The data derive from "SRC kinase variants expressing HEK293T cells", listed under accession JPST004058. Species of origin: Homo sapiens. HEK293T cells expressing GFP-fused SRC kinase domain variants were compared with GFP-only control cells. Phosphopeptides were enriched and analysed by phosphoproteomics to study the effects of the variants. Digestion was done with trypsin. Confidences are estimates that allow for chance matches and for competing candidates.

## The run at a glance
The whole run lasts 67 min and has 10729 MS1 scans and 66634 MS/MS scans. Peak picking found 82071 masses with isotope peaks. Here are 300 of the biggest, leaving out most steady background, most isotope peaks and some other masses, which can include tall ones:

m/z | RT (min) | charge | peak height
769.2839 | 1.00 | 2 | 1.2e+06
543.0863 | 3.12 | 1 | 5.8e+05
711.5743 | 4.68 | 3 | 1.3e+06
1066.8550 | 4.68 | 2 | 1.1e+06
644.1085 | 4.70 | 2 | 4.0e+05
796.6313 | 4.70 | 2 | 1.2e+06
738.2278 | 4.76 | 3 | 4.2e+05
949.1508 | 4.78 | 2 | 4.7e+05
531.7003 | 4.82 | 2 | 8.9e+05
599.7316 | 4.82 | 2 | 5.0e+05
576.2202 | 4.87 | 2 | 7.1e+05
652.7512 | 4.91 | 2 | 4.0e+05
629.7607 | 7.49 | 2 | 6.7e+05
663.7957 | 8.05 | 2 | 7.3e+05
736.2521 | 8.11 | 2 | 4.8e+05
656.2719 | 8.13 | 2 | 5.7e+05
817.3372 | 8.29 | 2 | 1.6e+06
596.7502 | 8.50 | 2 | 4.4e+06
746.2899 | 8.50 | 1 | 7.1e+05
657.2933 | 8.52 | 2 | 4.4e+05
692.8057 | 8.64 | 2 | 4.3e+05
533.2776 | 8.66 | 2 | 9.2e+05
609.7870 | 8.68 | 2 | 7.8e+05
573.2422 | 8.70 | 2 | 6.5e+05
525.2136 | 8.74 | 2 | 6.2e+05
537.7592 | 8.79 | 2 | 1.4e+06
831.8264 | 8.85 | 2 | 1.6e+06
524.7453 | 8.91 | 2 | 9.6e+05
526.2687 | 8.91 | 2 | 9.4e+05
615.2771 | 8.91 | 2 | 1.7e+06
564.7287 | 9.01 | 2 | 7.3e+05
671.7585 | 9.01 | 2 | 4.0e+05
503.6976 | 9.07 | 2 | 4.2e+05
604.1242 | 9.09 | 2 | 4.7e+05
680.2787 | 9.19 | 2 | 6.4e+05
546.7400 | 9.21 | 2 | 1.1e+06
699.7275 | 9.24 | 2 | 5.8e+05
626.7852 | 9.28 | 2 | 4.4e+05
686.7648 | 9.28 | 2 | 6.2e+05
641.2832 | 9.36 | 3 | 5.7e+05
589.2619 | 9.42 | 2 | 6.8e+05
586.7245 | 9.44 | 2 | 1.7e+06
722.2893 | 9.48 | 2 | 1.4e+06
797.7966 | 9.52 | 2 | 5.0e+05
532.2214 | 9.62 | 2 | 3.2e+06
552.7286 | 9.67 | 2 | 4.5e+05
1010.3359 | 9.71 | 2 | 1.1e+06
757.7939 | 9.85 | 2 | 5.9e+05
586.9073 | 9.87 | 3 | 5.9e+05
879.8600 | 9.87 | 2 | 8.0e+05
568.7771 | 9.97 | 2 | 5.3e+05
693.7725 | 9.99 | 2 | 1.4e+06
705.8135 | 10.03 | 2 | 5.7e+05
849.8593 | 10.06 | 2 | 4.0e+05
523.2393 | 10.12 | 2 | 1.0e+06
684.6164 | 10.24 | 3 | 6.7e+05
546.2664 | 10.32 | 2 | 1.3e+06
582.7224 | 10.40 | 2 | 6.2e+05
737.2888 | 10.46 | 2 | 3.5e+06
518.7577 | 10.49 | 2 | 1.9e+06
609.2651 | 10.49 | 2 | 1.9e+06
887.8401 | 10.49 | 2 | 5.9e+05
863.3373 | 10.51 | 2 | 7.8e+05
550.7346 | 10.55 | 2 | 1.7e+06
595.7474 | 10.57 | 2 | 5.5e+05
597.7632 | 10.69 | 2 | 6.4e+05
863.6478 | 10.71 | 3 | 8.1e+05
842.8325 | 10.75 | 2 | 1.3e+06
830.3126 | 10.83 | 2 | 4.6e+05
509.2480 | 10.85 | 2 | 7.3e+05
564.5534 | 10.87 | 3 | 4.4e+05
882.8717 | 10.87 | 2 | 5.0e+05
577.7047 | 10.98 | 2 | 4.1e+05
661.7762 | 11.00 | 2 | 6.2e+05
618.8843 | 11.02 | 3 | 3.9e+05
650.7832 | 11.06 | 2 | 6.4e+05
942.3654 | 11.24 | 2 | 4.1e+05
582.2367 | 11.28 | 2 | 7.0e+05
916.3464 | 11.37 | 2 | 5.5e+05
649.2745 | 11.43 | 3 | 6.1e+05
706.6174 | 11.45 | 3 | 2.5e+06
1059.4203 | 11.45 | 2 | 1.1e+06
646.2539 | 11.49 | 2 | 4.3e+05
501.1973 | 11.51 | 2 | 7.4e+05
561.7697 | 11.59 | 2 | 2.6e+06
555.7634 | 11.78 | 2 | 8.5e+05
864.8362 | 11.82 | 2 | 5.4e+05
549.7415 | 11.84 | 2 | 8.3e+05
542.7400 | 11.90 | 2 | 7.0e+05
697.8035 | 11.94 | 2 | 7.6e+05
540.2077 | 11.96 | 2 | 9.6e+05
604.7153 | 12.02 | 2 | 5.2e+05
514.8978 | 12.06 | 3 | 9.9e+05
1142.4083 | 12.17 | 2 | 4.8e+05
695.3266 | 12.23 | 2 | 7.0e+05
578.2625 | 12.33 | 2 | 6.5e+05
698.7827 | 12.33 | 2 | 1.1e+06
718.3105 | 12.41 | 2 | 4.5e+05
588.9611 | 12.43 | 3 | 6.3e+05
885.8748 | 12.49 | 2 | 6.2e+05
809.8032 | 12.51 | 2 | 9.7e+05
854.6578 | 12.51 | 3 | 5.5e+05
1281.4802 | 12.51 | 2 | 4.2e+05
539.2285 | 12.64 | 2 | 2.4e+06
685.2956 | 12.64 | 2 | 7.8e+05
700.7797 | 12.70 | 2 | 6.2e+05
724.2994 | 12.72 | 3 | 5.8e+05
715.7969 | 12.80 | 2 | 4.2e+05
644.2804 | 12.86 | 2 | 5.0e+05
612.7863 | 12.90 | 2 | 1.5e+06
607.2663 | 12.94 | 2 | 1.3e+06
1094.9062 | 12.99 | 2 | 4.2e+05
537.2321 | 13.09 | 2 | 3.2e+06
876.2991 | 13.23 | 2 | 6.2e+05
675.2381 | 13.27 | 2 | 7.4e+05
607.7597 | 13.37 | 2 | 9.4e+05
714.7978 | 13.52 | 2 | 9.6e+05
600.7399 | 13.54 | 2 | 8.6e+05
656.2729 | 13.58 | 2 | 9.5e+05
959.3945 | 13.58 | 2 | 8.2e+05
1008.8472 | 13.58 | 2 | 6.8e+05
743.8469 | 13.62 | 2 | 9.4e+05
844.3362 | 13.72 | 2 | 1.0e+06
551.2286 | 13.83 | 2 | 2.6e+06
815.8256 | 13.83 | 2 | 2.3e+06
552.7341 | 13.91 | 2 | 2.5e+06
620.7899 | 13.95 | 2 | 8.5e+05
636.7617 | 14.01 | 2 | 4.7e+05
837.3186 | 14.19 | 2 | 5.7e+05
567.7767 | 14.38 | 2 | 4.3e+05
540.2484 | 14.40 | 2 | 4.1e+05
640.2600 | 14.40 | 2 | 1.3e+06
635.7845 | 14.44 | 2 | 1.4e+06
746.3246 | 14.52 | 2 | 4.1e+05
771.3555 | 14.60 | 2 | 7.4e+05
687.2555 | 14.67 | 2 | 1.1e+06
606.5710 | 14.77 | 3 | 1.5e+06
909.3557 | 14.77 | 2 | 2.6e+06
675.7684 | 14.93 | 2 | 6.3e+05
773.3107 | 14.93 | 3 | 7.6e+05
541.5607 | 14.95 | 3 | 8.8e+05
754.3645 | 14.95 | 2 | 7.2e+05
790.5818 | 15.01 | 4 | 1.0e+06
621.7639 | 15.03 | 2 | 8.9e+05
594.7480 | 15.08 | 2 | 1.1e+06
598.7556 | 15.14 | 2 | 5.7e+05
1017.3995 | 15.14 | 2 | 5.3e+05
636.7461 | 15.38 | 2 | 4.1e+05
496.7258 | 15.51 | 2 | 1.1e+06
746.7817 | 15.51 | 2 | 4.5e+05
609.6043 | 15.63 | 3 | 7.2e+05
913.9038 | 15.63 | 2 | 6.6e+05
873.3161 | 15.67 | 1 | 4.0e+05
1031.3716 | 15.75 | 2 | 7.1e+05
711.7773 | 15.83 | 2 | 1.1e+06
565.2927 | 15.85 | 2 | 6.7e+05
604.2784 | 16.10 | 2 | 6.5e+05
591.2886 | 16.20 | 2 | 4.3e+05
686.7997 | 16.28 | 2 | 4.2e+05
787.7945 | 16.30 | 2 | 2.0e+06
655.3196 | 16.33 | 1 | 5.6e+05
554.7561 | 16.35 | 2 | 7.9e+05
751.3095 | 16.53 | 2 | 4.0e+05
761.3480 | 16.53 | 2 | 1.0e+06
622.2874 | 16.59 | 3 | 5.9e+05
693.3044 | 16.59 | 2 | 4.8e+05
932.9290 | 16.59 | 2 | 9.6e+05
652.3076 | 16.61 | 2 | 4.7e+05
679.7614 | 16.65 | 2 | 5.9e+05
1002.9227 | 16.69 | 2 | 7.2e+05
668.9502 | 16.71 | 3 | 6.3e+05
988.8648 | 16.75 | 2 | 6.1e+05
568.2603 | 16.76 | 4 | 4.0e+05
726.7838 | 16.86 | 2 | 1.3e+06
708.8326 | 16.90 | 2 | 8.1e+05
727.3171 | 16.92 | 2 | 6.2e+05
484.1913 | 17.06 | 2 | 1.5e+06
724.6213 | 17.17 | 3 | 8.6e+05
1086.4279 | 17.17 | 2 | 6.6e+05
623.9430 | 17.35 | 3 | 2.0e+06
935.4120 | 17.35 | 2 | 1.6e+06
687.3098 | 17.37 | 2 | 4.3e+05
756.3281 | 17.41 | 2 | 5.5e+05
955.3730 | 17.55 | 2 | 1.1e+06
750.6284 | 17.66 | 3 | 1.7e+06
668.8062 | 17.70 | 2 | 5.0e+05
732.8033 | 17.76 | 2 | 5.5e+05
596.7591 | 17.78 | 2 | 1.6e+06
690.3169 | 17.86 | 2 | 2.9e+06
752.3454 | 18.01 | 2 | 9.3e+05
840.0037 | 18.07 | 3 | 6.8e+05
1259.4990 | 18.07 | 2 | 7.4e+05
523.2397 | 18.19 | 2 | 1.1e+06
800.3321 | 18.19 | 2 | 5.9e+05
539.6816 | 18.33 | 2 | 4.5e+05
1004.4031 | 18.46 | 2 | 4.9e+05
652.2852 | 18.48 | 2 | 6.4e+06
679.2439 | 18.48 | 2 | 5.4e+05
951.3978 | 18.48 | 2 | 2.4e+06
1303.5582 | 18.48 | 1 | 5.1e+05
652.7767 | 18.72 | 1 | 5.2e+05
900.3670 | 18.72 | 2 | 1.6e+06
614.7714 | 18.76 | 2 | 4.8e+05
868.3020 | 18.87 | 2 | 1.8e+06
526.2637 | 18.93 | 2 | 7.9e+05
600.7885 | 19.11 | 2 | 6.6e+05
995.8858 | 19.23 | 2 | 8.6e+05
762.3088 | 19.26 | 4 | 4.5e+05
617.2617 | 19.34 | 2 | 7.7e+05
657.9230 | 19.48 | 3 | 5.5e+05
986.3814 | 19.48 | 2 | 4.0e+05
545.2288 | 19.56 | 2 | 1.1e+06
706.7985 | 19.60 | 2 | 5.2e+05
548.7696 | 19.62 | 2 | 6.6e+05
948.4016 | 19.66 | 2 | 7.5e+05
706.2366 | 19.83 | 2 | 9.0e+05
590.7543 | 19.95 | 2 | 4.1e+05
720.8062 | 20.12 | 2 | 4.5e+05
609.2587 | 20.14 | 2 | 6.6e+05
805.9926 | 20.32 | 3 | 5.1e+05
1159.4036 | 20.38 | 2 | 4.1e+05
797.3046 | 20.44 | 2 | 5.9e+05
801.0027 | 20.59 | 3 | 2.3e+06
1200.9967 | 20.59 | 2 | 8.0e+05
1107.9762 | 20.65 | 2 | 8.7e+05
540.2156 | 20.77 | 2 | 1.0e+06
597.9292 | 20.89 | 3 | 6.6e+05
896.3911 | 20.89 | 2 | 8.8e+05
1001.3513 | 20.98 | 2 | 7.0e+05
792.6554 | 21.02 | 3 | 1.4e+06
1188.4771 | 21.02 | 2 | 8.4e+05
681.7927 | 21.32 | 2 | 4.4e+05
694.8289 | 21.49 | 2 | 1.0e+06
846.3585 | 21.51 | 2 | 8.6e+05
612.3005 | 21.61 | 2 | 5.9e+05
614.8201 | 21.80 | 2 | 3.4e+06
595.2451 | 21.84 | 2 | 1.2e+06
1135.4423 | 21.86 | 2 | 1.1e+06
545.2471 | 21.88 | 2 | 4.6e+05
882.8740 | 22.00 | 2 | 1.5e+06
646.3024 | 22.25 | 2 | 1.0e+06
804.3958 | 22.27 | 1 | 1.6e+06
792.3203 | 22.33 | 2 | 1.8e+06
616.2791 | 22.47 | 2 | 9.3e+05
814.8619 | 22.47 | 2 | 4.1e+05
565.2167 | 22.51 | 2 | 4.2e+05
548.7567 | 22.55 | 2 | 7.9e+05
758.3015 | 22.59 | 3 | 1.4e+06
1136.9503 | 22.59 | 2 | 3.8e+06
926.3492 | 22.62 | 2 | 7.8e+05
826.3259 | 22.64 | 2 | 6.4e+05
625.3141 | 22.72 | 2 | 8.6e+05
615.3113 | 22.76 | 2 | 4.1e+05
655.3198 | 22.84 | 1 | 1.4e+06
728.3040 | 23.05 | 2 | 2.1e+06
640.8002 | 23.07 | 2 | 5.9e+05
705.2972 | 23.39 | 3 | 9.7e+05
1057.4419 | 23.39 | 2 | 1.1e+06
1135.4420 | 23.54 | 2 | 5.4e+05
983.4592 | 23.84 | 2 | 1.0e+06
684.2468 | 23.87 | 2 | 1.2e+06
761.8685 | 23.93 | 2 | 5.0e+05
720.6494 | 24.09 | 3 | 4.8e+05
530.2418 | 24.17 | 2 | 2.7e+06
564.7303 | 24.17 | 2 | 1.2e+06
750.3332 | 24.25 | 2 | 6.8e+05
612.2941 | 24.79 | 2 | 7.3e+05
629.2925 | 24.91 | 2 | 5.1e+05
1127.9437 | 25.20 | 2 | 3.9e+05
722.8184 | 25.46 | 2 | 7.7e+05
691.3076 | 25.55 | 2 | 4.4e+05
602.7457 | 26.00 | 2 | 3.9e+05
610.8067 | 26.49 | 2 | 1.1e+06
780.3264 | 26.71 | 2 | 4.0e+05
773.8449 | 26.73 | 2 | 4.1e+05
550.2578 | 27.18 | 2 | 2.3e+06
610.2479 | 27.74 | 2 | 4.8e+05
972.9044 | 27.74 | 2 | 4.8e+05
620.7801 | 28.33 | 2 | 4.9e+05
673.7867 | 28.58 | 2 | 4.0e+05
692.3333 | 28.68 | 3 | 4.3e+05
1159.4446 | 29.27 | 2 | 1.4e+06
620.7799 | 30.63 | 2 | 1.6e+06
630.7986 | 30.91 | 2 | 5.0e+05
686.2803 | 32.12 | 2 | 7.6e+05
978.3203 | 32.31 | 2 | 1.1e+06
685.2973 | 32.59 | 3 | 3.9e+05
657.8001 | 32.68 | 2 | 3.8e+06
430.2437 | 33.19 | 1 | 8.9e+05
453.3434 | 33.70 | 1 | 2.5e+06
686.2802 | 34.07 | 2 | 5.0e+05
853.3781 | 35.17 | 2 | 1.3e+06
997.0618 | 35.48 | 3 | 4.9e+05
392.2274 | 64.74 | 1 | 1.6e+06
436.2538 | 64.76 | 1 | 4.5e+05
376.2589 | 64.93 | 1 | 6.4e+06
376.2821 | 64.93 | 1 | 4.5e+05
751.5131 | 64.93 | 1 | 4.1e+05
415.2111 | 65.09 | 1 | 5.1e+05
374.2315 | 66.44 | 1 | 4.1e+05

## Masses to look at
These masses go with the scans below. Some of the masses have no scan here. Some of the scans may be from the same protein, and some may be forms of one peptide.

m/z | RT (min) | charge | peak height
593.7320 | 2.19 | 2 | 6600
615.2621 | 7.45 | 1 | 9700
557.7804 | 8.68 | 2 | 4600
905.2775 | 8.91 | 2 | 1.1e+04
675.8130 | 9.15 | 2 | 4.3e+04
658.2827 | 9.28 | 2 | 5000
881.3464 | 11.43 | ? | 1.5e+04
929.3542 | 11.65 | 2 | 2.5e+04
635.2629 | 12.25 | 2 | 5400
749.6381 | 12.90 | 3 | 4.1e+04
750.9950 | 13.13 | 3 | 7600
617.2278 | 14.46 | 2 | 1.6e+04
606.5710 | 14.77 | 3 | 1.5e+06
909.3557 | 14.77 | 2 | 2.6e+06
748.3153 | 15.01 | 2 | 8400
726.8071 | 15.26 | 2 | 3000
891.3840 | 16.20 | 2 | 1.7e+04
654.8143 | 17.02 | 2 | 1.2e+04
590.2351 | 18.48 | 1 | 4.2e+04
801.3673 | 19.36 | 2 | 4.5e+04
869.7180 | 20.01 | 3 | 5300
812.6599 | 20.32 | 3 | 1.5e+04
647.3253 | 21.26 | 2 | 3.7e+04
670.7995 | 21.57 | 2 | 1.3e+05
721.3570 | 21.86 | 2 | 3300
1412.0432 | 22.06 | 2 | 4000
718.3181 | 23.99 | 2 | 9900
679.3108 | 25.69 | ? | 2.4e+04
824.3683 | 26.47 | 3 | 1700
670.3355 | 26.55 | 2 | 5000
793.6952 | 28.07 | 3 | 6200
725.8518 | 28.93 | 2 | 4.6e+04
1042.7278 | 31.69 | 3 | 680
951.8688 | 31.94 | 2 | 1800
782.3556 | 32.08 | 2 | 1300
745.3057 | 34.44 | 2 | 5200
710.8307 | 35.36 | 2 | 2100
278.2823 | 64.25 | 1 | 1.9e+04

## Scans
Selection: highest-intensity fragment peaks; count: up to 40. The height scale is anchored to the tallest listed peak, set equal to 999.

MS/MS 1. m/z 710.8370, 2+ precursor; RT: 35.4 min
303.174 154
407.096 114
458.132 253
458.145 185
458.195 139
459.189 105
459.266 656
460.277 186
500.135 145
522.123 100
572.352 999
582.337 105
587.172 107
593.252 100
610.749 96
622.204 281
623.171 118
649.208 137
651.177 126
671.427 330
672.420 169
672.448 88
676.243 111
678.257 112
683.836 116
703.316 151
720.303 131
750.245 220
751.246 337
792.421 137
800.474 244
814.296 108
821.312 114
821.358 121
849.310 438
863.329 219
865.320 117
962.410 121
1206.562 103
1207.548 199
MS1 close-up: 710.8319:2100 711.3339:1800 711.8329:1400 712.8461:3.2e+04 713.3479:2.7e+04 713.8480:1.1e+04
Interpretation: VDY[Phospho]YEVLGVQR
How sure: 0.80
Runners-up: VDYY[Phospho]EVLGVQR (prob. 0.10)
The peaks do not settle the modification site.
Protein: DnaJ homolog subfamily B member 6 (DNAJB6, O75190)
Peak labels for the leading candidate: 303.174 [y2], 459.266 [y4], 572.352 [y5], 671.427 [y6], 800.474 [y7], 1206.562 [y9], 458.132 [b3], 750.245 [b5], 849.310 [b6], 821.312 [a6], 651.177 [internal DY[Phospho]YE]

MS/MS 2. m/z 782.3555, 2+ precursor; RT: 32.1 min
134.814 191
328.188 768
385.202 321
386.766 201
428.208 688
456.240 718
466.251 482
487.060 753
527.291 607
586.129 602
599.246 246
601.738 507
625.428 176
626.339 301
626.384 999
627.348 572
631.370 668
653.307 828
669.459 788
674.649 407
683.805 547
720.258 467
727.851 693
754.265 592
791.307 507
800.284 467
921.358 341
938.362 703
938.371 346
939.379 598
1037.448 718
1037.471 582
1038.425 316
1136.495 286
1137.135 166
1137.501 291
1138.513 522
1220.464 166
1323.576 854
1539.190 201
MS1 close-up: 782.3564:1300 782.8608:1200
Interpretation: LQGEVVAFDY[Phospho]QSK
How sure: 0.90
Protein: Protein LSM12 (LSM12, Q3MHD2)
Peak labels: 720.258 [y5], 938.362 [y7], 1037.448 [y8], 1136.495 [y9], 428.208 [b4], 527.291 [b5], 626.339 [b6], 1137.501 [y9 iso1]

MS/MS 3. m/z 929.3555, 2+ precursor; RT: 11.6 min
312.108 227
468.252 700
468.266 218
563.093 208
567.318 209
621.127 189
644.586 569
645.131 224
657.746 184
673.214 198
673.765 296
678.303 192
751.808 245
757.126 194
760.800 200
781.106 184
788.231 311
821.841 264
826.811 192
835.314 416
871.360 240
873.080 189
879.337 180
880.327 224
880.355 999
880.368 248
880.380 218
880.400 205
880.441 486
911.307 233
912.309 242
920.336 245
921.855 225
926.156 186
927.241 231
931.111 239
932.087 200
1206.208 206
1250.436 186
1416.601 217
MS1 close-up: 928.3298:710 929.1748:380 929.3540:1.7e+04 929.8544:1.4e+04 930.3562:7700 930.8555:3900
Interpretation: STS[Phospho]SETDC[Carbamidomethyl]NDNVPSHK
How sure: 0.40
Runners-up: S[Phospho]TSSETDC[Carbamidomethyl]NDNVPSHK (prob. 0.25); STSSET[Phospho]DC[Carbamidomethyl]NDNVPSHK (prob. 0.15); STSS[Phospho]ETDC[Carbamidomethyl]NDNVPSHK (prob. 0.05)
The peaks do not settle the modification site.
Protein: GRB2-associated-binding protein 1 (GAB1, Q13480)
Peak labels for the leading candidate: 468.252 [y4], 567.318 [y5], 751.808 [y13^2], 835.314 [y14^2], 673.214 [b6], 788.231 [b7], 826.811 [y14-17^2], 880.368 [prec-98^2], 920.336 [prec-18^2]

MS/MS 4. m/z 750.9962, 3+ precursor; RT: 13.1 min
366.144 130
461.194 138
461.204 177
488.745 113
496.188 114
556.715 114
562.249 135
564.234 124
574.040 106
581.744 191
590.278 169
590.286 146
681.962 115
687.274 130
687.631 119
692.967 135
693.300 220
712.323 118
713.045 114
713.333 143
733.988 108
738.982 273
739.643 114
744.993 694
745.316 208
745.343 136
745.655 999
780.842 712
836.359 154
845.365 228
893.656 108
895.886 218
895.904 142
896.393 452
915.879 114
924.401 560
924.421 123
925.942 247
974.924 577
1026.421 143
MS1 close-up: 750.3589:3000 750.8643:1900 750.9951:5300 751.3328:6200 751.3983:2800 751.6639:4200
Interpretation: SSQTGTEPGAAHTSS[Phospho]PQPSTSR
How sure: 0.55
Runners-up: SSQTGTEPGAAHTS[Phospho]SPQPSTSR (prob. 0.15); SSQTGTEPGAAHTSSPQPS[Phospho]TSR (prob. 0.10)
The peaks do not settle the modification site.
Protein: Activating molecule in BECN1-regulated autophagy protein 1 (AMBRA1, Q9C0C7), if the peptide is right
Peak labels for the leading candidate: 1026.421 [y9], 564.234 [y10^2], 780.842 [y15^2], 895.886 [y17^2], 924.401 [y18^2], 974.924 [y19^2], 692.967 [y20^3], 461.204 [b5], 562.249 [b6], 845.365 [b9], 461.194 [y8-18^2], 836.359 [y16-18^2], 915.879 [y18-17^2], 925.942 [y19-98^2], 895.904 [b19-98^2], 744.993 [prec-18^3], 745.316 [prec-17^3], 693.300 [y20^3 iso1], 896.393 [y17^2 iso1]

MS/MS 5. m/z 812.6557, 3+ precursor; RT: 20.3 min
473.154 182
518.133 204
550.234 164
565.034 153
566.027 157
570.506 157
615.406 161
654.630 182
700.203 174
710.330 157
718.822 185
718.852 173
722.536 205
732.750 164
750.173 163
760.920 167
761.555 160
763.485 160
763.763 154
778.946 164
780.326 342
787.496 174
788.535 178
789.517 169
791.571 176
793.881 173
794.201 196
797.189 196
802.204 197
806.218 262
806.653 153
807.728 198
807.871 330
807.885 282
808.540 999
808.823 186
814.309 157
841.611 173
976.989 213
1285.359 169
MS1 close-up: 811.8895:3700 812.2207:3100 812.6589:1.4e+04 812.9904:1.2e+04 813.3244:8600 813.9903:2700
Interpretation: RGDSQEC[Carbamidomethyl]S[Phospho]PRSC[Carbamidomethyl]PELTS[Phospho]GPR
How sure: 0.25
Runners-up: RGDS[Phospho]QEC[Carbamidomethyl]SPRSC[Carbamidomethyl]PELTS[Phospho]GPR (prob. 0.10); RGDSQEC[Carbamidomethyl]S[Phospho]PRSC[Carbamidomethyl]PELT[Phospho]SGPR (prob. 0.10)
The peaks do not settle the modification site.
Protein: Chromatin assembly factor 1 subunit A (CHAF1A, Q13111), if the peptide is right
Peak labels for the leading candidate: 710.330 [y6], 718.822 [y12^2], 806.653 [prec-18^3]

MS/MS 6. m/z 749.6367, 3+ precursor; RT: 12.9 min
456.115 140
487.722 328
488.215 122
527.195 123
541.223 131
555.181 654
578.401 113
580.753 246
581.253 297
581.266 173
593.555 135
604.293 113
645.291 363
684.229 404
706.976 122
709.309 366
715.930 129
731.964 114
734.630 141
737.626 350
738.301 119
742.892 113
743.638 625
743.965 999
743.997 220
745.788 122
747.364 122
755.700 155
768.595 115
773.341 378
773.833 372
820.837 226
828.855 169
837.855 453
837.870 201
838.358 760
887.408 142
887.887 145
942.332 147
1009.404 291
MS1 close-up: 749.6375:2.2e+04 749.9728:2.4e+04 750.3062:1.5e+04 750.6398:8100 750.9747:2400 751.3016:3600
Interpretation: ETY[Phospho]VEQEQGENANDRNDR
How sure: 0.80
Runners-up: ET[Phospho]YVEQEQGENANDRNDR (prob. 0.05)
The peaks do not settle the modification site.
Protein: Exosome complex exonuclease RRP44 (DIS3, Q9Y2L1)
Peak labels for the leading candidate: 487.722 [y8^2], 580.753 [y10^2], 709.309 [y12^2], 773.341 [y13^2], 837.855 [y14^2], 887.408 [y15^2], 828.855 [y14-18^2], 456.115 [b3-18], 555.181 [b4-18], 684.229 [b5-18], 743.638 [prec-18^3], 743.965 [prec-17^3], 581.253 [y10^2 iso1], 838.358 [y14^2 iso1]

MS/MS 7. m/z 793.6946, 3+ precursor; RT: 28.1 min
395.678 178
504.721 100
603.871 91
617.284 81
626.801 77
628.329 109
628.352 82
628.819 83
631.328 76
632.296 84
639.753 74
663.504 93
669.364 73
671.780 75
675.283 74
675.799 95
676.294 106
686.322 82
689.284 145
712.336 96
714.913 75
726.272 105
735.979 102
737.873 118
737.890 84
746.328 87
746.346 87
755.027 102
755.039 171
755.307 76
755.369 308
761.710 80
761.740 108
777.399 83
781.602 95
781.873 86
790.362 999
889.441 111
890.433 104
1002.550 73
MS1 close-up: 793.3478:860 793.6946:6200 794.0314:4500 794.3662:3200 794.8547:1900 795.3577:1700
Interpretation: NDHLTSTTSS[Phospho]PGVIVPESSENK
How sure: 0.35
Runners-up: NDHLTSTTS[Phospho]SPGVIVPESSENK (prob. 0.10); NDHLTS[Phospho]TTSSPGVIVPESSENK (prob. 0.05)
The peaks do not settle the modification site.
Protein: Geminin (GMNN, O75496), if the peptide is right
Peak labels for the leading candidate: 790.362 [y7], 395.678 [y7^2], 889.441 [y8], 628.329 [y12^2], 639.753 [b12^2], 689.284 [b13^2], 675.283 [y6-18], 746.346 [y14-18^2]

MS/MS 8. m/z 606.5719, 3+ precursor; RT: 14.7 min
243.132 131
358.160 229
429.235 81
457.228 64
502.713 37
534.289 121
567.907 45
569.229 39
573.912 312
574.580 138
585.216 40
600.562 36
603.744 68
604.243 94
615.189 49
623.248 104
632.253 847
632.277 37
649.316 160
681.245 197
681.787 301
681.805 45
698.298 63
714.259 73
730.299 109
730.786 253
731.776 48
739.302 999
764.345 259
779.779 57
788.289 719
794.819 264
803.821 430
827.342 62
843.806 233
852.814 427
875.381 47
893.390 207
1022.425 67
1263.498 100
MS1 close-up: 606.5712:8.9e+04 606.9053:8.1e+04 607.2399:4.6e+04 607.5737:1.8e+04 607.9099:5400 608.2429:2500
Interpretation: IEDVGS[Phospho]DEEDDSGKDK
How sure: 0.99
Protein: Heat shock protein HSP 90-beta (HSP90AB1, P08238) (or a close relative)
Peak labels: 534.289 [y5], 649.316 [y6], 764.345 [y7], 893.390 [y8], 1022.425 [y9], 569.229 [y10^2], 730.786 [y13^2], 788.289 [y14^2], 852.814 [y15^2], 243.132 [b2], 358.160 [b3], 457.228 [b4], 681.245 [b6], 632.277 [y6-17], 875.381 [y8-18], 502.713 [y9-18^2], 603.744 [y11-98^2], 1263.498 [y12-98], 632.253 [y12-98^2], 681.787 [y13-98^2], 739.302 [y14-98^2], 779.779 [y14-17^2], 803.821 [y15-98^2], 843.806 [y15-18^2], 698.298 [b7-98], 827.342 [b8-98], 429.235 [a4], 573.912 [prec-98^3], 600.562 [prec-18^3], 604.243 [y11-98^2 iso1]

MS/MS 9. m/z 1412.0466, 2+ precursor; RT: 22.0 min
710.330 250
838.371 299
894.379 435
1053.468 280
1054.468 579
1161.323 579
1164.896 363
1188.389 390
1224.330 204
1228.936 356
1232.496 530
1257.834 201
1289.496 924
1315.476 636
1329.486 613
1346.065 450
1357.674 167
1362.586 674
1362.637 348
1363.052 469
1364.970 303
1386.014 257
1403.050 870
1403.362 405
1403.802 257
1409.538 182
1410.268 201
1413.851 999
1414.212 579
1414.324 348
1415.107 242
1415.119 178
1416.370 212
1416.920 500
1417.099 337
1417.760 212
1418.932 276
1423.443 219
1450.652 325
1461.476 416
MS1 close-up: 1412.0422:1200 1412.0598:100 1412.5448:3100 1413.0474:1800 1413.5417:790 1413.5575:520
Interpretation: GTSDSSSGNVSEGES[Phospho]PPDSQEDSFQGR
How sure: 0.35
Runners-up: GTSDSSSGNVS[Phospho]EGESPPDSQEDSFQGR (prob. 0.10)
The peaks do not settle the modification site.
Protein: PHD finger protein 10 (PHF10, Q8WUB8), if the peptide is right
Peak labels for the leading candidate: 838.371 [y7], 1053.468 [y9], 1362.586 [y12], 1289.496 [y24^2], 1461.476 [b15], 1363.052 [prec-98^2], 1403.050 [prec-18^2]

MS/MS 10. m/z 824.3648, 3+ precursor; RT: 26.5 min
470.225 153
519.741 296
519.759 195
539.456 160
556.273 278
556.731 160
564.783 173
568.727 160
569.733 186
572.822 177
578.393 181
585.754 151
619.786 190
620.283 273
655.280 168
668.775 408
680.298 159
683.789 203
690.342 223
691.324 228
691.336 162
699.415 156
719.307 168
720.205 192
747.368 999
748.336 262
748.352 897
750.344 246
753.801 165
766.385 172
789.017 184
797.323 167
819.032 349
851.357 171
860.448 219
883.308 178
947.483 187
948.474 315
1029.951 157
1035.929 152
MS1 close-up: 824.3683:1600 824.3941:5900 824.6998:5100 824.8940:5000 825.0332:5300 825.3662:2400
Interpretation: RQSS[Phospho]PSC[Carbamidomethyl]GPVAETSSIGNGDGISK
How sure: 0.60
Runners-up: RQSSPS[Phospho]C[Carbamidomethyl]GPVAETSSIGNGDGISK (prob. 0.15); RQS[Phospho]SPSC[Carbamidomethyl]GPVAETSSIGNGDGISK (prob. 0.15)
The peaks do not settle the modification site.
Protein: Mitogen-activated protein kinase kinase kinase kinase 5 (MAP4K5, Q9Y4K4)
Peak labels for the leading candidate: 690.342 [y7], 747.368 [y8], 860.448 [y9], 947.483 [y10], 766.385 [y16^2], 883.308 [b7], 568.727 [b10^2], 668.775 [b12^2], 719.307 [b13^2], 519.741 [b10-98^2], 619.786 [b12-98^2], 753.801 [b14-18^2], 797.323 [b15-18^2], 620.283 [b12-98^2 iso1]

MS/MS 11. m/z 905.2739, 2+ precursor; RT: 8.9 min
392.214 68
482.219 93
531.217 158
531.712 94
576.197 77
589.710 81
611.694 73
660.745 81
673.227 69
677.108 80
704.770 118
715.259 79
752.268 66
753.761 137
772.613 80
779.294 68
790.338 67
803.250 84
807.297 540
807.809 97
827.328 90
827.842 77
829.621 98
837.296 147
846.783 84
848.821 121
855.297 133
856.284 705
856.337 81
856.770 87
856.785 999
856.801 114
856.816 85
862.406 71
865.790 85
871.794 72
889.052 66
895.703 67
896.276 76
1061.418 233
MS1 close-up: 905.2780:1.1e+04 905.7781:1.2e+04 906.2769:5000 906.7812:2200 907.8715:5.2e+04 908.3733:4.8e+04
Interpretation: RS[Phospho]HDS[Phospho]DDSDY[Phospho]ASSK
How sure: 0.40
Runners-up: RS[Phospho]HDS[Phospho]DDS[Phospho]DYASSK (prob. 0.05)
The peaks do not settle the modification site.
Protein: G patch domain-containing protein 8 (GPATCH8, Q9UKJ3), if the peptide is right
Peak labels for the leading candidate: 392.214 [y4], 837.296 [y7], 576.197 [b4], 856.284 [prec-98^2], 896.276 [prec-18^2], 856.785 [prec-98^2 iso1]

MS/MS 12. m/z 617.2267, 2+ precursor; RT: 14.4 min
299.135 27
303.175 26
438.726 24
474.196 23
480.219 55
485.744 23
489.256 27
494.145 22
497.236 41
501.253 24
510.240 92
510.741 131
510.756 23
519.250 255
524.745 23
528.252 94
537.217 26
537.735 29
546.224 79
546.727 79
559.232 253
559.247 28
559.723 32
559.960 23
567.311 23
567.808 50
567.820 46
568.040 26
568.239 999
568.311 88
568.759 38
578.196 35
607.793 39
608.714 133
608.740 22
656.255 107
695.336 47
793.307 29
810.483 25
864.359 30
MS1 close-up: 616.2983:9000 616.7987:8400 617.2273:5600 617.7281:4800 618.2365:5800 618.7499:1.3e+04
Interpretation: STT[Phospho]AHS[Phospho]WQR
How sure: 0.50
Runners-up: S[Phospho]TTAHS[Phospho]WQR (prob. 0.40); ST[Phospho]TAHS[Phospho]WQR (prob. 0.05)
The peaks do not settle the modification site.
Protein: G patch domain-containing protein 8 (GPATCH8, Q9UKJ3)
Peak labels for the leading candidate: 303.175 [y2], 489.256 [y3], 656.255 [y4], 793.307 [y5], 864.359 [y6], 578.196 [b5], 695.336 [y5-98], 474.196 [y7-98^2], 480.219 [b5-98], 568.239 [prec-98^2], 608.714 [prec-17^2]

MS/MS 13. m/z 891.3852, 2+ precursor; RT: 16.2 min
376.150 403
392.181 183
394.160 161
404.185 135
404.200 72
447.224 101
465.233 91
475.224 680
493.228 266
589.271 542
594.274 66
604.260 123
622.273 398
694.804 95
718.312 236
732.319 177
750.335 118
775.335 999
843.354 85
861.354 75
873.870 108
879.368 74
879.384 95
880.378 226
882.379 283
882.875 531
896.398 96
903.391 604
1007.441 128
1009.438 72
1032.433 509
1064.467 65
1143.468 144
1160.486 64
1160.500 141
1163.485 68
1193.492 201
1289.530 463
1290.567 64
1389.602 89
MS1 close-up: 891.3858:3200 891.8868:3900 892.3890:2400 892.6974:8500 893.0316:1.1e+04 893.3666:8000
Interpretation: ETYVEQEQGENANDR
How sure: 0.99
Protein: Exosome complex exonuclease RRP44 (DIS3, Q9Y2L1)
Peak labels: 404.185 [y3], 475.224 [y4], 589.271 [y5], 718.312 [y6], 775.335 [y7], 903.391 [y8], 1032.433 [y9], 1160.486 [y10], 1289.530 [y11], 694.804 [y12^2], 394.160 [b3], 493.228 [b4], 622.273 [b5], 750.335 [b6], 879.368 [b7], 1007.441 [b8], 1064.467 [b9], 1193.492 [b10], 1143.468 [y10-17], 376.150 [b3-18], 604.260 [b5-18], 732.319 [b6-18], 861.354 [b7-18], 465.233 [a4], 594.274 [a5], 882.379 [prec-18^2], 882.875 [prec-17^2], 392.181 [internal YVE]

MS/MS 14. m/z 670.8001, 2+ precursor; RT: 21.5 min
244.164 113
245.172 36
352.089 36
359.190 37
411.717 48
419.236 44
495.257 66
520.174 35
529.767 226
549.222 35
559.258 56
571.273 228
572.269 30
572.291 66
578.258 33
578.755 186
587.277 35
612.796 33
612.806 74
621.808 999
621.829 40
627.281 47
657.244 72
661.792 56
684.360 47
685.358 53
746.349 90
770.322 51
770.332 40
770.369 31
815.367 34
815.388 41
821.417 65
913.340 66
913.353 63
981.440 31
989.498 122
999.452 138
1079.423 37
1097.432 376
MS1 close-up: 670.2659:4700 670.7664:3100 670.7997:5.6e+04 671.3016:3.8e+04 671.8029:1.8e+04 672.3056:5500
Interpretation: SPS[Phospho]PAHLPDDPK
How sure: 0.99
Protein: La-related protein 4B (LARP4B, Q92615)
Peak labels: 244.164 [y2], 359.190 [y3], 571.273 [y5], 684.360 [y6], 821.417 [y7], 989.498 [y9], 495.257 [y9^2], 578.755 [y10^2], 627.281 [y11^2], 352.089 [b3], 520.174 [b5], 657.244 [b6], 770.322 [b7], 1097.432 [b10], 549.222 [b10^2], 529.767 [y10-98^2], 559.258 [b6-98], 999.452 [b10-98], 1079.423 [b10-18], 621.808 [prec-98^2], 661.792 [prec-18^2], 419.236 [internal PAHL]

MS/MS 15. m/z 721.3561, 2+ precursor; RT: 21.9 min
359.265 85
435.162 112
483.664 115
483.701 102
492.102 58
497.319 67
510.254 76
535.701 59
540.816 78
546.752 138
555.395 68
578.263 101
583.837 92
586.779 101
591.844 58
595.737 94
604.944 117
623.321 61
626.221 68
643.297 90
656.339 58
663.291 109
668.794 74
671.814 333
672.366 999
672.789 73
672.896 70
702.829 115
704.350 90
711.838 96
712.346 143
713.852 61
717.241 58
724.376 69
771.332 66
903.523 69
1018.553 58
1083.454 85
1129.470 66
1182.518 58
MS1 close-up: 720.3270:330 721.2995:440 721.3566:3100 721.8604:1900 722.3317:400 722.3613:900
Interpretation: RTNS[Phospho]SSSSPVVLK
How sure: 0.40
Runners-up: RT[Phospho]NSSSSSPVVLK (prob. 0.20); RTNSSSSS[Phospho]PVVLK (prob. 0.15); RTNSS[Phospho]SSSPVVLK (prob. 0.10)
The peaks do not settle the modification site.
Protein: BRCA2-interacting transcriptional repressor EMSY (EMSY, Q7Z589)
Peak labels for the leading candidate: 359.265 [y3], 555.395 [y5], 903.523 [y9], 643.297 [y12^2], 626.221 [b5], 1083.454 [b10], 1182.518 [b11], 435.162 [b8-18^2], 672.366 [prec-98^2], 712.346 [prec-18^2]

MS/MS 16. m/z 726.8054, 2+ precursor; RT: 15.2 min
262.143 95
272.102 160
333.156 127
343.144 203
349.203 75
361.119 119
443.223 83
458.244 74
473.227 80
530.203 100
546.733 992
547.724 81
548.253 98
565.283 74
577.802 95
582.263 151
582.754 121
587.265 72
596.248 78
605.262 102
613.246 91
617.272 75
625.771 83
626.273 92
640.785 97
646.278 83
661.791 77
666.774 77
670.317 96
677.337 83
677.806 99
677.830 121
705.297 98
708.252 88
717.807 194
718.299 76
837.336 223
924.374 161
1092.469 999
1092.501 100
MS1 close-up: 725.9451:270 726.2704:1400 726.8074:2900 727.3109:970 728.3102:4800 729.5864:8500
Interpretation: MASAPASY[Phospho]GSTTTK
How sure: 0.85
Peak labels: 349.203 [y3], 837.336 [y7], 924.374 [y8], 1092.469 [y10], 546.733 [y10^2], 582.263 [y11^2], 625.771 [y12^2], 272.102 [b3-18], 343.144 [b4-18], 677.830 [prec-98^2], 717.807 [prec-18^2], 718.299 [prec-17^2], 626.273 [y12^2 iso1]

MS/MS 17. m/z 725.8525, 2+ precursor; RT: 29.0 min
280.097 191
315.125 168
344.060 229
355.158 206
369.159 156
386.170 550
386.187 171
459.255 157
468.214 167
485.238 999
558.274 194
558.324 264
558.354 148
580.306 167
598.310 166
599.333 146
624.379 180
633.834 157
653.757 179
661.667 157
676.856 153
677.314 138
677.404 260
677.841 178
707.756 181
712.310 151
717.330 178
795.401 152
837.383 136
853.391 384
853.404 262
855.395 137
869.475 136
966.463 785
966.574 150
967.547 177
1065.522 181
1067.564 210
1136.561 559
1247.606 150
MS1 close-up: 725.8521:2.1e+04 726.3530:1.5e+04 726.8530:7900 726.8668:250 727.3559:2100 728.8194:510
Interpretation: NAEAVLQS[Phospho]PGLSGK
How sure: 0.90
Protein: Protein flightless-1 homolog (FLII, Q13045)
Peak labels: 558.324 [y6], 853.391 [y8], 966.463 [y9], 1065.522 [y10], 1136.561 [y11], 315.125 [b3], 386.170 [b4], 485.238 [b5], 598.310 [b6], 967.547 [y10-98], 1247.606 [y12-18], 468.214 [b5-17], 580.306 [b6-18], 795.401 [b8-98], 676.856 [prec-98^2], 717.330 [prec-17^2]

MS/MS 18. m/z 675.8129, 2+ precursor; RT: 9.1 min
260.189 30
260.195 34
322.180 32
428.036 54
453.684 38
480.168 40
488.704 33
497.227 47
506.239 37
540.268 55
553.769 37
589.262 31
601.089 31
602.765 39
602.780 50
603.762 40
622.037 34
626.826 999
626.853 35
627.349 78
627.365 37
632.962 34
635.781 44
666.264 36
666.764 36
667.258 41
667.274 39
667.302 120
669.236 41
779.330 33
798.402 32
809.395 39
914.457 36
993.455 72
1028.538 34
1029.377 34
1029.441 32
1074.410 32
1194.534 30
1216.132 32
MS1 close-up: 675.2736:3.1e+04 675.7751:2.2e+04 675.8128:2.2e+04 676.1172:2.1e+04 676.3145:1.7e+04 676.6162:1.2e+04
Interpretation: RSAS[Phospho]ASHQADIK
How sure: 0.45
Runners-up: RS[Phospho]ASASHQADIK (prob. 0.30); RSASAS[Phospho]HQADIK (prob. 0.15)
The peaks do not settle the modification site.
Protein: Delta(14)-sterol reductase LBR (LBR, Q14739)
Peak labels for the leading candidate: 260.195 [y2], 798.402 [y7], 1194.534 [y11], 488.704 [b9^2], 602.765 [b11^2], 993.455 [b10-98], 1074.410 [b10-17], 497.227 [b10-98^2], 553.769 [b11-98^2], 626.826 [prec-98^2], 667.302 [prec-17^2]

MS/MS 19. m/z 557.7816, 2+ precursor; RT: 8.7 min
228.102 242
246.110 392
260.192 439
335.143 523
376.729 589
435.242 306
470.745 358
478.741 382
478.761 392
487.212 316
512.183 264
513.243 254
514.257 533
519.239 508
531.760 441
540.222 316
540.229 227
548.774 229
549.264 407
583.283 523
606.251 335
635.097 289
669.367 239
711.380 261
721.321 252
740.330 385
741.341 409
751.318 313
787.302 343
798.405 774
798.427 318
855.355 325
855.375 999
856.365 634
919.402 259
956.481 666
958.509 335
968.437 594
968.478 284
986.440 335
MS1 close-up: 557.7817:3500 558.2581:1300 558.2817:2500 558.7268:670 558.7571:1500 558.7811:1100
Interpretation: SASASHQADIK
How sure: 0.99
Protein: Delta(14)-sterol reductase LBR (LBR, Q14739)
Peak labels: 260.192 [y2], 711.380 [y6], 798.405 [y7], 956.481 [y9], 478.741 [y9^2], 514.257 [y10^2], 246.110 [b3], 740.330 [b8], 855.355 [b9], 968.437 [b10], 228.102 [b3-18], 548.774 [prec-18^2], 549.264 [prec-17^2]

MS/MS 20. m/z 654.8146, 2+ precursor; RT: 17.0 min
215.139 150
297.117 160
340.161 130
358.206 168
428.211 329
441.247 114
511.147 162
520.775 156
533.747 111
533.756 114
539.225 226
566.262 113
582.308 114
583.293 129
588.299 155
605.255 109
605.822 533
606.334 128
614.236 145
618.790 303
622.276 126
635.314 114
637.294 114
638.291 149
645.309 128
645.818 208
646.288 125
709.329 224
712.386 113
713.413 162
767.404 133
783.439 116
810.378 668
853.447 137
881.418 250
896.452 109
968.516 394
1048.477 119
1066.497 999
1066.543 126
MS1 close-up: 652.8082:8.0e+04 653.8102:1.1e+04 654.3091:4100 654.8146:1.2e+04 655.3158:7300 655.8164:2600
Interpretation: LEGQATAVT[Phospho]PNK
How sure: 0.99
Protein: Oxysterol-binding protein-related protein 11 (OSBPL11, Q9BXB4)
Peak labels: 358.206 [y3], 539.225 [y4], 638.291 [y5], 709.329 [y6], 810.378 [y7], 881.418 [y8], 1066.497 [y10], 533.747 [y10^2], 428.211 [b4], 1048.477 [b10], 441.247 [y4-98], 712.386 [y7-98], 783.439 [y8-98], 968.516 [y10-98], 853.447 [b9-98], 215.139 [a2], 605.822 [prec-98^2], 645.818 [prec-18^2], 646.288 [prec-17^2]

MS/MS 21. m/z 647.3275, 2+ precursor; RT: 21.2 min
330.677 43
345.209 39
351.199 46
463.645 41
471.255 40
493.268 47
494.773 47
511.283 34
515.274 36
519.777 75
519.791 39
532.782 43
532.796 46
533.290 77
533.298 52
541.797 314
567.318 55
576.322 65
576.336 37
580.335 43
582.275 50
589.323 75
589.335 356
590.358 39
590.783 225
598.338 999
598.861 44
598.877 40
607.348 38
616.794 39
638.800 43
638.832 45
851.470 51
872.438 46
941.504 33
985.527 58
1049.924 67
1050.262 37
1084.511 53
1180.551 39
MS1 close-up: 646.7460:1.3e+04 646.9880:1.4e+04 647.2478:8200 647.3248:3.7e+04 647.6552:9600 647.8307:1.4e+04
Interpretation: LPLDNKTS[Phospho]TPK
How sure: 0.70
Runners-up: LPLDNKT[Phospho]STPK (prob. 0.20); LPLDNKTST[Phospho]PK (prob. 0.10)
The peaks do not settle the modification site.
Protein: Protein bicaudal D homolog 2 (BICD2, Q8TD16)
Peak labels for the leading candidate: 345.209 [y3], 1180.551 [y10], 590.783 [y10^2], 515.274 [y5-98], 872.438 [y8-98], 985.527 [y9-98], 493.268 [y9-98^2], 541.797 [y10-98^2], 582.275 [y10-17^2], 851.470 [b8-98], 598.338 [prec-98^2], 471.255 [internal LDNK]

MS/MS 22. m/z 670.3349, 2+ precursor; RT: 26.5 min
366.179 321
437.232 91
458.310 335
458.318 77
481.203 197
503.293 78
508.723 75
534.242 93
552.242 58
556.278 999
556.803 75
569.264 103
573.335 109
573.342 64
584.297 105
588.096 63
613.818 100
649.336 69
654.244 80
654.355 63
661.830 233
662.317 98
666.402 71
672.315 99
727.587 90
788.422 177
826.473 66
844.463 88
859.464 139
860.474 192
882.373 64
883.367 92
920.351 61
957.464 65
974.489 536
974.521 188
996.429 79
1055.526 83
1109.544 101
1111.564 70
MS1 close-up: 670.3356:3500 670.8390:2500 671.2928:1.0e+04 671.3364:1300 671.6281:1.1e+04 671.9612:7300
Interpretation: DLHDANTDLIGR
How sure: 0.99
Protein: Monocarboxylate transporter 1 (SLC16A1, P53985)
Peak labels: 458.310 [y4], 573.335 [y5], 788.422 [y7], 859.464 [y8], 974.489 [y9], 1111.564 [y10], 556.278 [y10^2], 366.179 [b3], 481.203 [b4], 552.242 [b5], 882.373 [b8], 957.464 [y9-17], 661.830 [prec-17^2]

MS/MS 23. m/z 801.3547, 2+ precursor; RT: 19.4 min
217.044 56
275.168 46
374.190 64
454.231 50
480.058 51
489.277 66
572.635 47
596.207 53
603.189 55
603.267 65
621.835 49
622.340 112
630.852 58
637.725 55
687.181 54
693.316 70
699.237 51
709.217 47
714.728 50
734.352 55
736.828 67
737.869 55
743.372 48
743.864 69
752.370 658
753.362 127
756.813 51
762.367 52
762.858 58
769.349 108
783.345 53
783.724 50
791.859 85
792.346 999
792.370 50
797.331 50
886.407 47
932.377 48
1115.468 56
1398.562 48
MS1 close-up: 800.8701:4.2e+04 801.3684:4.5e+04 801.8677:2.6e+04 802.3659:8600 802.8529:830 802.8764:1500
Interpretation: ESKEEETS[Phospho]IDVAGK
How sure: 0.50
Protein: Monocarboxylate transporter 1 (SLC16A1, P53985), if the peptide is right
Peak labels: 275.168 [y3], 769.349 [y7], 693.316 [y12^2], 736.828 [y13^2], 603.267 [b5], 1398.562 [b12], 752.370 [prec-98^2], 792.346 [prec-18^2]

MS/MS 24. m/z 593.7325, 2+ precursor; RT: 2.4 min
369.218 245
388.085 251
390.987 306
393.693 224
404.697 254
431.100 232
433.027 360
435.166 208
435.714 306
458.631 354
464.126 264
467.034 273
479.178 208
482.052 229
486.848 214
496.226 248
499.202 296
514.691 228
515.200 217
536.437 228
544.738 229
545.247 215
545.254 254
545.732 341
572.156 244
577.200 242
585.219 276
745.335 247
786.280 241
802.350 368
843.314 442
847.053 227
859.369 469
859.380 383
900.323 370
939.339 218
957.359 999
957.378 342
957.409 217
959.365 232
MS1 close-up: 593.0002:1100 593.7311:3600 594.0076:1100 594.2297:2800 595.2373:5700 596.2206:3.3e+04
Interpretation: TGAGGGGGS[Phospho]PC[Carbamidomethyl]TK
How sure: 0.60
Runners-up: TGAGGGGGSPC[Carbamidomethyl]T[Phospho]K (prob. 0.30)
The peaks do not settle the modification site.
Protein: Homeobox protein Hox-D11 (HOXD11, P31277)
Peak labels for the leading candidate: 786.280 [y7], 843.314 [y8], 900.323 [y9], 957.359 [y10], 479.178 [y10^2], 514.691 [y11^2], 745.335 [y8-98], 802.350 [y9-98], 859.369 [y10-98], 939.339 [y10-18], 544.738 [prec-98^2], 585.219 [prec-17^2]

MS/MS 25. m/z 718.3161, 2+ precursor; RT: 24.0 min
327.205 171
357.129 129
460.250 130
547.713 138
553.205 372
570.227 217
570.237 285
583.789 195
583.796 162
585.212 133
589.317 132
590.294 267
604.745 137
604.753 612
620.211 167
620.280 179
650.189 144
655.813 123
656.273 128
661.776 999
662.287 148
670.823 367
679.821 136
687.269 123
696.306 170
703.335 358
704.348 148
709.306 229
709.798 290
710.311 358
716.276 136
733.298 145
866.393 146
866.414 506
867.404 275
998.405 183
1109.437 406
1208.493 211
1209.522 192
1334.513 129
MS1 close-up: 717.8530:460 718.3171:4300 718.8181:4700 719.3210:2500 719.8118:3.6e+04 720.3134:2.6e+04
Interpretation: INVY[Phospho]YNEAAGNK
How sure: 0.99
Protein: Tubulin beta-2A chain (TUBB2A, Q13885)
Peak labels: 460.250 [y5], 703.335 [y7], 866.393 [y8], 1109.437 [y9], 1208.493 [y10], 604.753 [y10^2], 661.776 [y11^2], 327.205 [b3], 570.237 [b4], 733.298 [b5], 553.205 [b4-17], 716.276 [b5-17], 709.306 [prec-18^2], 709.798 [prec-17^2], 620.211 [internal NVY[Phospho]Y], 650.189 [internal Y[Phospho]YNE]

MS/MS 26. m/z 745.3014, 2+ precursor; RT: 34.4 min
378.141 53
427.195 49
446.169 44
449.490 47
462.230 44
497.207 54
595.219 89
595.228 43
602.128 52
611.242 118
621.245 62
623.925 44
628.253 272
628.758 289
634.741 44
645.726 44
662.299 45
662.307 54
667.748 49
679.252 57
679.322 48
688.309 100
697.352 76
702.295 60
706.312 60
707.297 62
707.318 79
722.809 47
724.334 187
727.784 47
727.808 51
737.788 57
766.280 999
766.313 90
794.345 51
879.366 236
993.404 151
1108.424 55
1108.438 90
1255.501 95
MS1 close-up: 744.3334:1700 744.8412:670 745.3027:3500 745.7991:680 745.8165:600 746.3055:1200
Interpretation: SFFDNISC[Carbamidomethyl]DDNR
How sure: 0.99
Protein: Protein LSM14 homolog A (LSM14A, Q8ND56)
Peak labels: 679.252 [y5], 766.280 [y6], 879.366 [y7], 993.404 [y8], 1108.438 [y9], 1255.501 [y10], 628.253 [y10^2], 497.207 [b4], 611.242 [b5], 724.334 [b6], 706.312 [b6-18], 707.297 [b6-17], 794.345 [b7-17], 628.758 [y10^2 iso1]

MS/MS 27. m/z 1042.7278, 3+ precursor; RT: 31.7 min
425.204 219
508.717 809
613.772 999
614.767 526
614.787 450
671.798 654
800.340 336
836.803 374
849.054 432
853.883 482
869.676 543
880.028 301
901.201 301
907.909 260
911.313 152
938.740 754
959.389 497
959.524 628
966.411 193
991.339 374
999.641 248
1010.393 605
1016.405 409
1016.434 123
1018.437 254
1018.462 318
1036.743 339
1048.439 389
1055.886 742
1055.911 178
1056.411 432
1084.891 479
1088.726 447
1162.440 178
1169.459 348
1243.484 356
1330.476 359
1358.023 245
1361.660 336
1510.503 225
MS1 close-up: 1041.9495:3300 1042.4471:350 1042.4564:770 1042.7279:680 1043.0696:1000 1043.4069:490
Interpretation: GDSGVDTQNS[Phospho]EGNADEEDPLGPNC[Carbamidomethyl]YYDK
How sure: 0.25
Runners-up: GDS[Phospho]GVDTQNSEGNADEEDPLGPNC[Carbamidomethyl]YYDK (prob. 0.15); GDSGVDT[Phospho]QNSEGNADEEDPLGPNC[Carbamidomethyl]YYDK (prob. 0.15)
The peaks do not settle the modification site.
Protein: Protein LSM14 homolog A (LSM14A, Q8ND56), if the peptide is right
Peak labels for the leading candidate: 425.204 [y3], 959.389 [y7], 1016.405 [y8], 508.717 [y8^2], 613.772 [y10^2], 800.340 [y13^2], 1243.484 [b13-98], 1510.503 [b15-17], 1036.743 [prec-18^3]

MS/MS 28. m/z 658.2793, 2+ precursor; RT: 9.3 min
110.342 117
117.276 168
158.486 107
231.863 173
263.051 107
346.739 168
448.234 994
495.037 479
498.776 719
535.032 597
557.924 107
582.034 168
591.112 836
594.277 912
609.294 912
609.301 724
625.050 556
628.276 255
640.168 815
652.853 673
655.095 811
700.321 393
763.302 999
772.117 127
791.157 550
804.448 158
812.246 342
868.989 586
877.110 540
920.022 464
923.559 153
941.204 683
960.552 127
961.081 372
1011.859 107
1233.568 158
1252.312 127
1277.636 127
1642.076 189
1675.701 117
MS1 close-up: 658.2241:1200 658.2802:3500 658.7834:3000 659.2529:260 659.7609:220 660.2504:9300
Interpretation: unidentified

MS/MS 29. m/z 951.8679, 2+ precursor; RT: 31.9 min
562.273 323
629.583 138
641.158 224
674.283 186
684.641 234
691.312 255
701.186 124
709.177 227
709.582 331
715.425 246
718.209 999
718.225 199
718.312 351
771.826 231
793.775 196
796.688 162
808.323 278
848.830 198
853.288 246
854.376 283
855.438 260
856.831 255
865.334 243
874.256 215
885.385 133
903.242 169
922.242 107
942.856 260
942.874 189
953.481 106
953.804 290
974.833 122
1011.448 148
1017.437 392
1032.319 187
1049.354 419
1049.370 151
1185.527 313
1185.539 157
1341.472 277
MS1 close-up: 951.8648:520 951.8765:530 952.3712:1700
Interpretation: SSDANY[Phospho]PAYYESWNR
How sure: 0.85
Protein: Histone-lysine N-methyltransferase SETD1A (SETD1A, O15047)
Peak labels: 562.273 [y4], 691.312 [y5], 854.376 [y6], 1017.437 [y7], 1185.527 [y9], 718.209 [b6], 1049.354 [b9], 1341.472 [b11], 674.283 [y5-17], 701.186 [b6-17], 1032.319 [b9-17]

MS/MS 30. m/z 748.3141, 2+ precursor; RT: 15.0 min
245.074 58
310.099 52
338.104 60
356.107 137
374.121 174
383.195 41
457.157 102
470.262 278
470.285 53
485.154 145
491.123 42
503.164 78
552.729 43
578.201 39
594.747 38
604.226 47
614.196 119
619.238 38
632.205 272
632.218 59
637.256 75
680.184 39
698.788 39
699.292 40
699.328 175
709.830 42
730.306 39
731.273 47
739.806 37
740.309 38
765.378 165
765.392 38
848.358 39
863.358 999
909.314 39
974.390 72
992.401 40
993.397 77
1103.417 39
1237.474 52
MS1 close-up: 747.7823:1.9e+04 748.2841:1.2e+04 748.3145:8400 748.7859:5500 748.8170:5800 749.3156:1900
Interpretation: unidentified

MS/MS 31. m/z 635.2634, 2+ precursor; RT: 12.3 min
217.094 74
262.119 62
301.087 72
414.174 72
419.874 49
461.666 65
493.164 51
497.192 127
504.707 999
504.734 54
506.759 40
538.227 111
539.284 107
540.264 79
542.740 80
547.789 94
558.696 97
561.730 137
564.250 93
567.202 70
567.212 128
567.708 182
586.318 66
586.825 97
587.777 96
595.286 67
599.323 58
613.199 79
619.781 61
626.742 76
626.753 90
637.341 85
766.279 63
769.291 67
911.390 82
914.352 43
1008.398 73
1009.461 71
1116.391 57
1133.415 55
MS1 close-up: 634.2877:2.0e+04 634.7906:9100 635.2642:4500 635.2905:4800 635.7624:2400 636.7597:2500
Interpretation: FNPQY[Phospho]HNNR
How sure: 0.90
Protein: SPATS2-like protein (SPATS2L, Q9NUQ6)
Peak labels: 540.264 [y4], 1008.398 [y7], 504.707 [y7^2], 561.730 [y8^2], 262.119 [b2], 626.753 [prec-17^2]

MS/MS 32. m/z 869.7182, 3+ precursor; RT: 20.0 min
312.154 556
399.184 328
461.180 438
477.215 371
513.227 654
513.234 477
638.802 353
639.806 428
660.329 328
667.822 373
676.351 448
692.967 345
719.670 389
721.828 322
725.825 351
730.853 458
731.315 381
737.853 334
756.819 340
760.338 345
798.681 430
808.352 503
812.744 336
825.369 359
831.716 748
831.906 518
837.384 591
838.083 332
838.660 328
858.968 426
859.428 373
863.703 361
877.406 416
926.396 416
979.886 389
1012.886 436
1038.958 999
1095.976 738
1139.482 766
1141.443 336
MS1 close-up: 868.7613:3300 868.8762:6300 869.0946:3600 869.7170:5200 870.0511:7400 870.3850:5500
Interpretation: DTLSNPQSPQPS[Phospho]PYNS[Phospho]PKPQHK
How sure: 0.15
Runners-up: DTLSNPQSPQPSPY[Phospho]NS[Phospho]PKPQHK (prob. 0.10); DTLSNPQS[Phospho]PQPS[Phospho]PYNSPKPQHK (prob. 0.10); DTLSNPQS[Phospho]PQPSPYNS[Phospho]PKPQHK (prob. 0.10)
The peaks do not settle the modification site.
Protein: E3 ubiquitin-protein ligase NEDD4-like (NEDD4L, Q96PU5), if the peptide is right
Peak labels for the leading candidate: 926.396 [y15^2], 1038.958 [y17^2], 1095.976 [y18^2], 1139.482 [y19^2], 877.406 [y15-98^2], 312.154 [b3-18], 399.184 [b4-18], 513.227 [b5-18], 825.369 [b8-18], 863.703 [prec-18^3]

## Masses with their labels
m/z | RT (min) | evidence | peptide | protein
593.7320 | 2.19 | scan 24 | TGAGGGGGS[Phospho]PC[Carbamidomethyl]TK (site uncertain) | HOXD11
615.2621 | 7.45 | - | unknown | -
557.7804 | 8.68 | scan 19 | SASASHQADIK | LBR
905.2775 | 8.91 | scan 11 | RS[Phospho]HDS[Phospho]DDSDY[Phospho]ASSK (only a guess) | GPATCH8, if the peptide is right
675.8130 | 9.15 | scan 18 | RSAS[Phospho]ASHQADIK (site uncertain) | LBR
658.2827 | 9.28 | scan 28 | unknown | -
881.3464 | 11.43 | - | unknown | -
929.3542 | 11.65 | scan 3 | STS[Phospho]SETDC[Carbamidomethyl]NDNVPSHK (site uncertain) | GAB1
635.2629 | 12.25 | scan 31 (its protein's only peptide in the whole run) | FNPQY[Phospho]HNNR | SPATS2L (rests on one peptide)
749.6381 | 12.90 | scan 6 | ETY[Phospho]VEQEQGENANDRNDR (site uncertain) | DIS3
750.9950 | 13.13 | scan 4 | SSQTGTEPGAAHTSS[Phospho]PQPSTSR (uncertain) | AMBRA1, if the peptide is right
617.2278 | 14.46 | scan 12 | STT[Phospho]AHS[Phospho]WQR (site uncertain) | GPATCH8
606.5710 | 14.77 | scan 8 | IEDVGS[Phospho]DEEDDSGKDK | HSP90AB1 (or a close relative)
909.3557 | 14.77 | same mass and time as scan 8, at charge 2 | IEDVGS[Phospho]DEEDDSGKDK | HSP90AB1 (or a close relative)
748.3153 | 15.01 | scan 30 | unknown | -
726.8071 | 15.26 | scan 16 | MASAPASY[Phospho]GSTTTK | -
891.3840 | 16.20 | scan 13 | ETYVEQEQGENANDR | DIS3
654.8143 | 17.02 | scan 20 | LEGQATAVT[Phospho]PNK | OSBPL11
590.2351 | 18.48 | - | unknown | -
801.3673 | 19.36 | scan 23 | ESKEEETS[Phospho]IDVAGK (uncertain) | SLC16A1, if the peptide is right
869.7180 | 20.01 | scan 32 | DTLSNPQSPQPS[Phospho]PYNS[Phospho]PKPQHK (only a guess) | NEDD4L, if the peptide is right
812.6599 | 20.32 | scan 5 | RGDSQEC[Carbamidomethyl]S[Phospho]PRSC[Carbamidomethyl]PELTS[Phospho]GPR (only a guess) | CHAF1A, if the peptide is right
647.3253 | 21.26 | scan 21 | LPLDNKTS[Phospho]TPK (site uncertain) | BICD2
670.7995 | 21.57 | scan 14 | SPS[Phospho]PAHLPDDPK | LARP4B
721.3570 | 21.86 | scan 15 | RTNS[Phospho]SSSSPVVLK (site uncertain) | EMSY
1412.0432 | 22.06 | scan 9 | GTSDSSSGNVSEGES[Phospho]PPDSQEDSFQGR (only a guess) | PHF10, if the peptide is right
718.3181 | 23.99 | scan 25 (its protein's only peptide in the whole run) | INVY[Phospho]YNEAAGNK | TUBB2A (rests on one peptide)
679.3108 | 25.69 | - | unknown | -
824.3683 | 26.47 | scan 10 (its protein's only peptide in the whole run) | RQSS[Phospho]PSC[Carbamidomethyl]GPVAETSSIGNGDGISK (site uncertain) | MAP4K5 (rests on one peptide)
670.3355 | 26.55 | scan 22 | DLHDANTDLIGR | SLC16A1
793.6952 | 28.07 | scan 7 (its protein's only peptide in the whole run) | NDHLTSTTSS[Phospho]PGVIVPESSENK (only a guess) | GMNN, if the peptide is right (rests on one peptide)
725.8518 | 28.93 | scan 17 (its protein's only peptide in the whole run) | NAEAVLQS[Phospho]PGLSGK | FLII (rests on one peptide)
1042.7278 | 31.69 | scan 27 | GDSGVDTQNS[Phospho]EGNADEEDPLGPNC[Carbamidomethyl]YYDK (only a guess) | LSM14A, if the peptide is right
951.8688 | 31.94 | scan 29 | SSDANY[Phospho]PAYYESWNR | SETD1A
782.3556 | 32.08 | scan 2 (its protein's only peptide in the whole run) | LQGEVVAFDY[Phospho]QSK | LSM12 (rests on one peptide)
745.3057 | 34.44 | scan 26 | SFFDNISC[Carbamidomethyl]DDNR | LSM14A
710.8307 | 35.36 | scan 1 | VDY[Phospho]YEVLGVQR (site uncertain) | DNAJB6
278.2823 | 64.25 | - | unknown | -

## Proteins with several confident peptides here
- Scans 6 and 13: 2 peptides of Exosome complex exonuclease RRP44 (DIS3, Q9Y2L1). These scans cover residues 130-147 of its 958 residues.
- Scans 18 and 19: 2 peptides of Delta(14)-sterol reductase LBR (LBR, Q14739). These scans cover residues 96-107 of its 615 residues.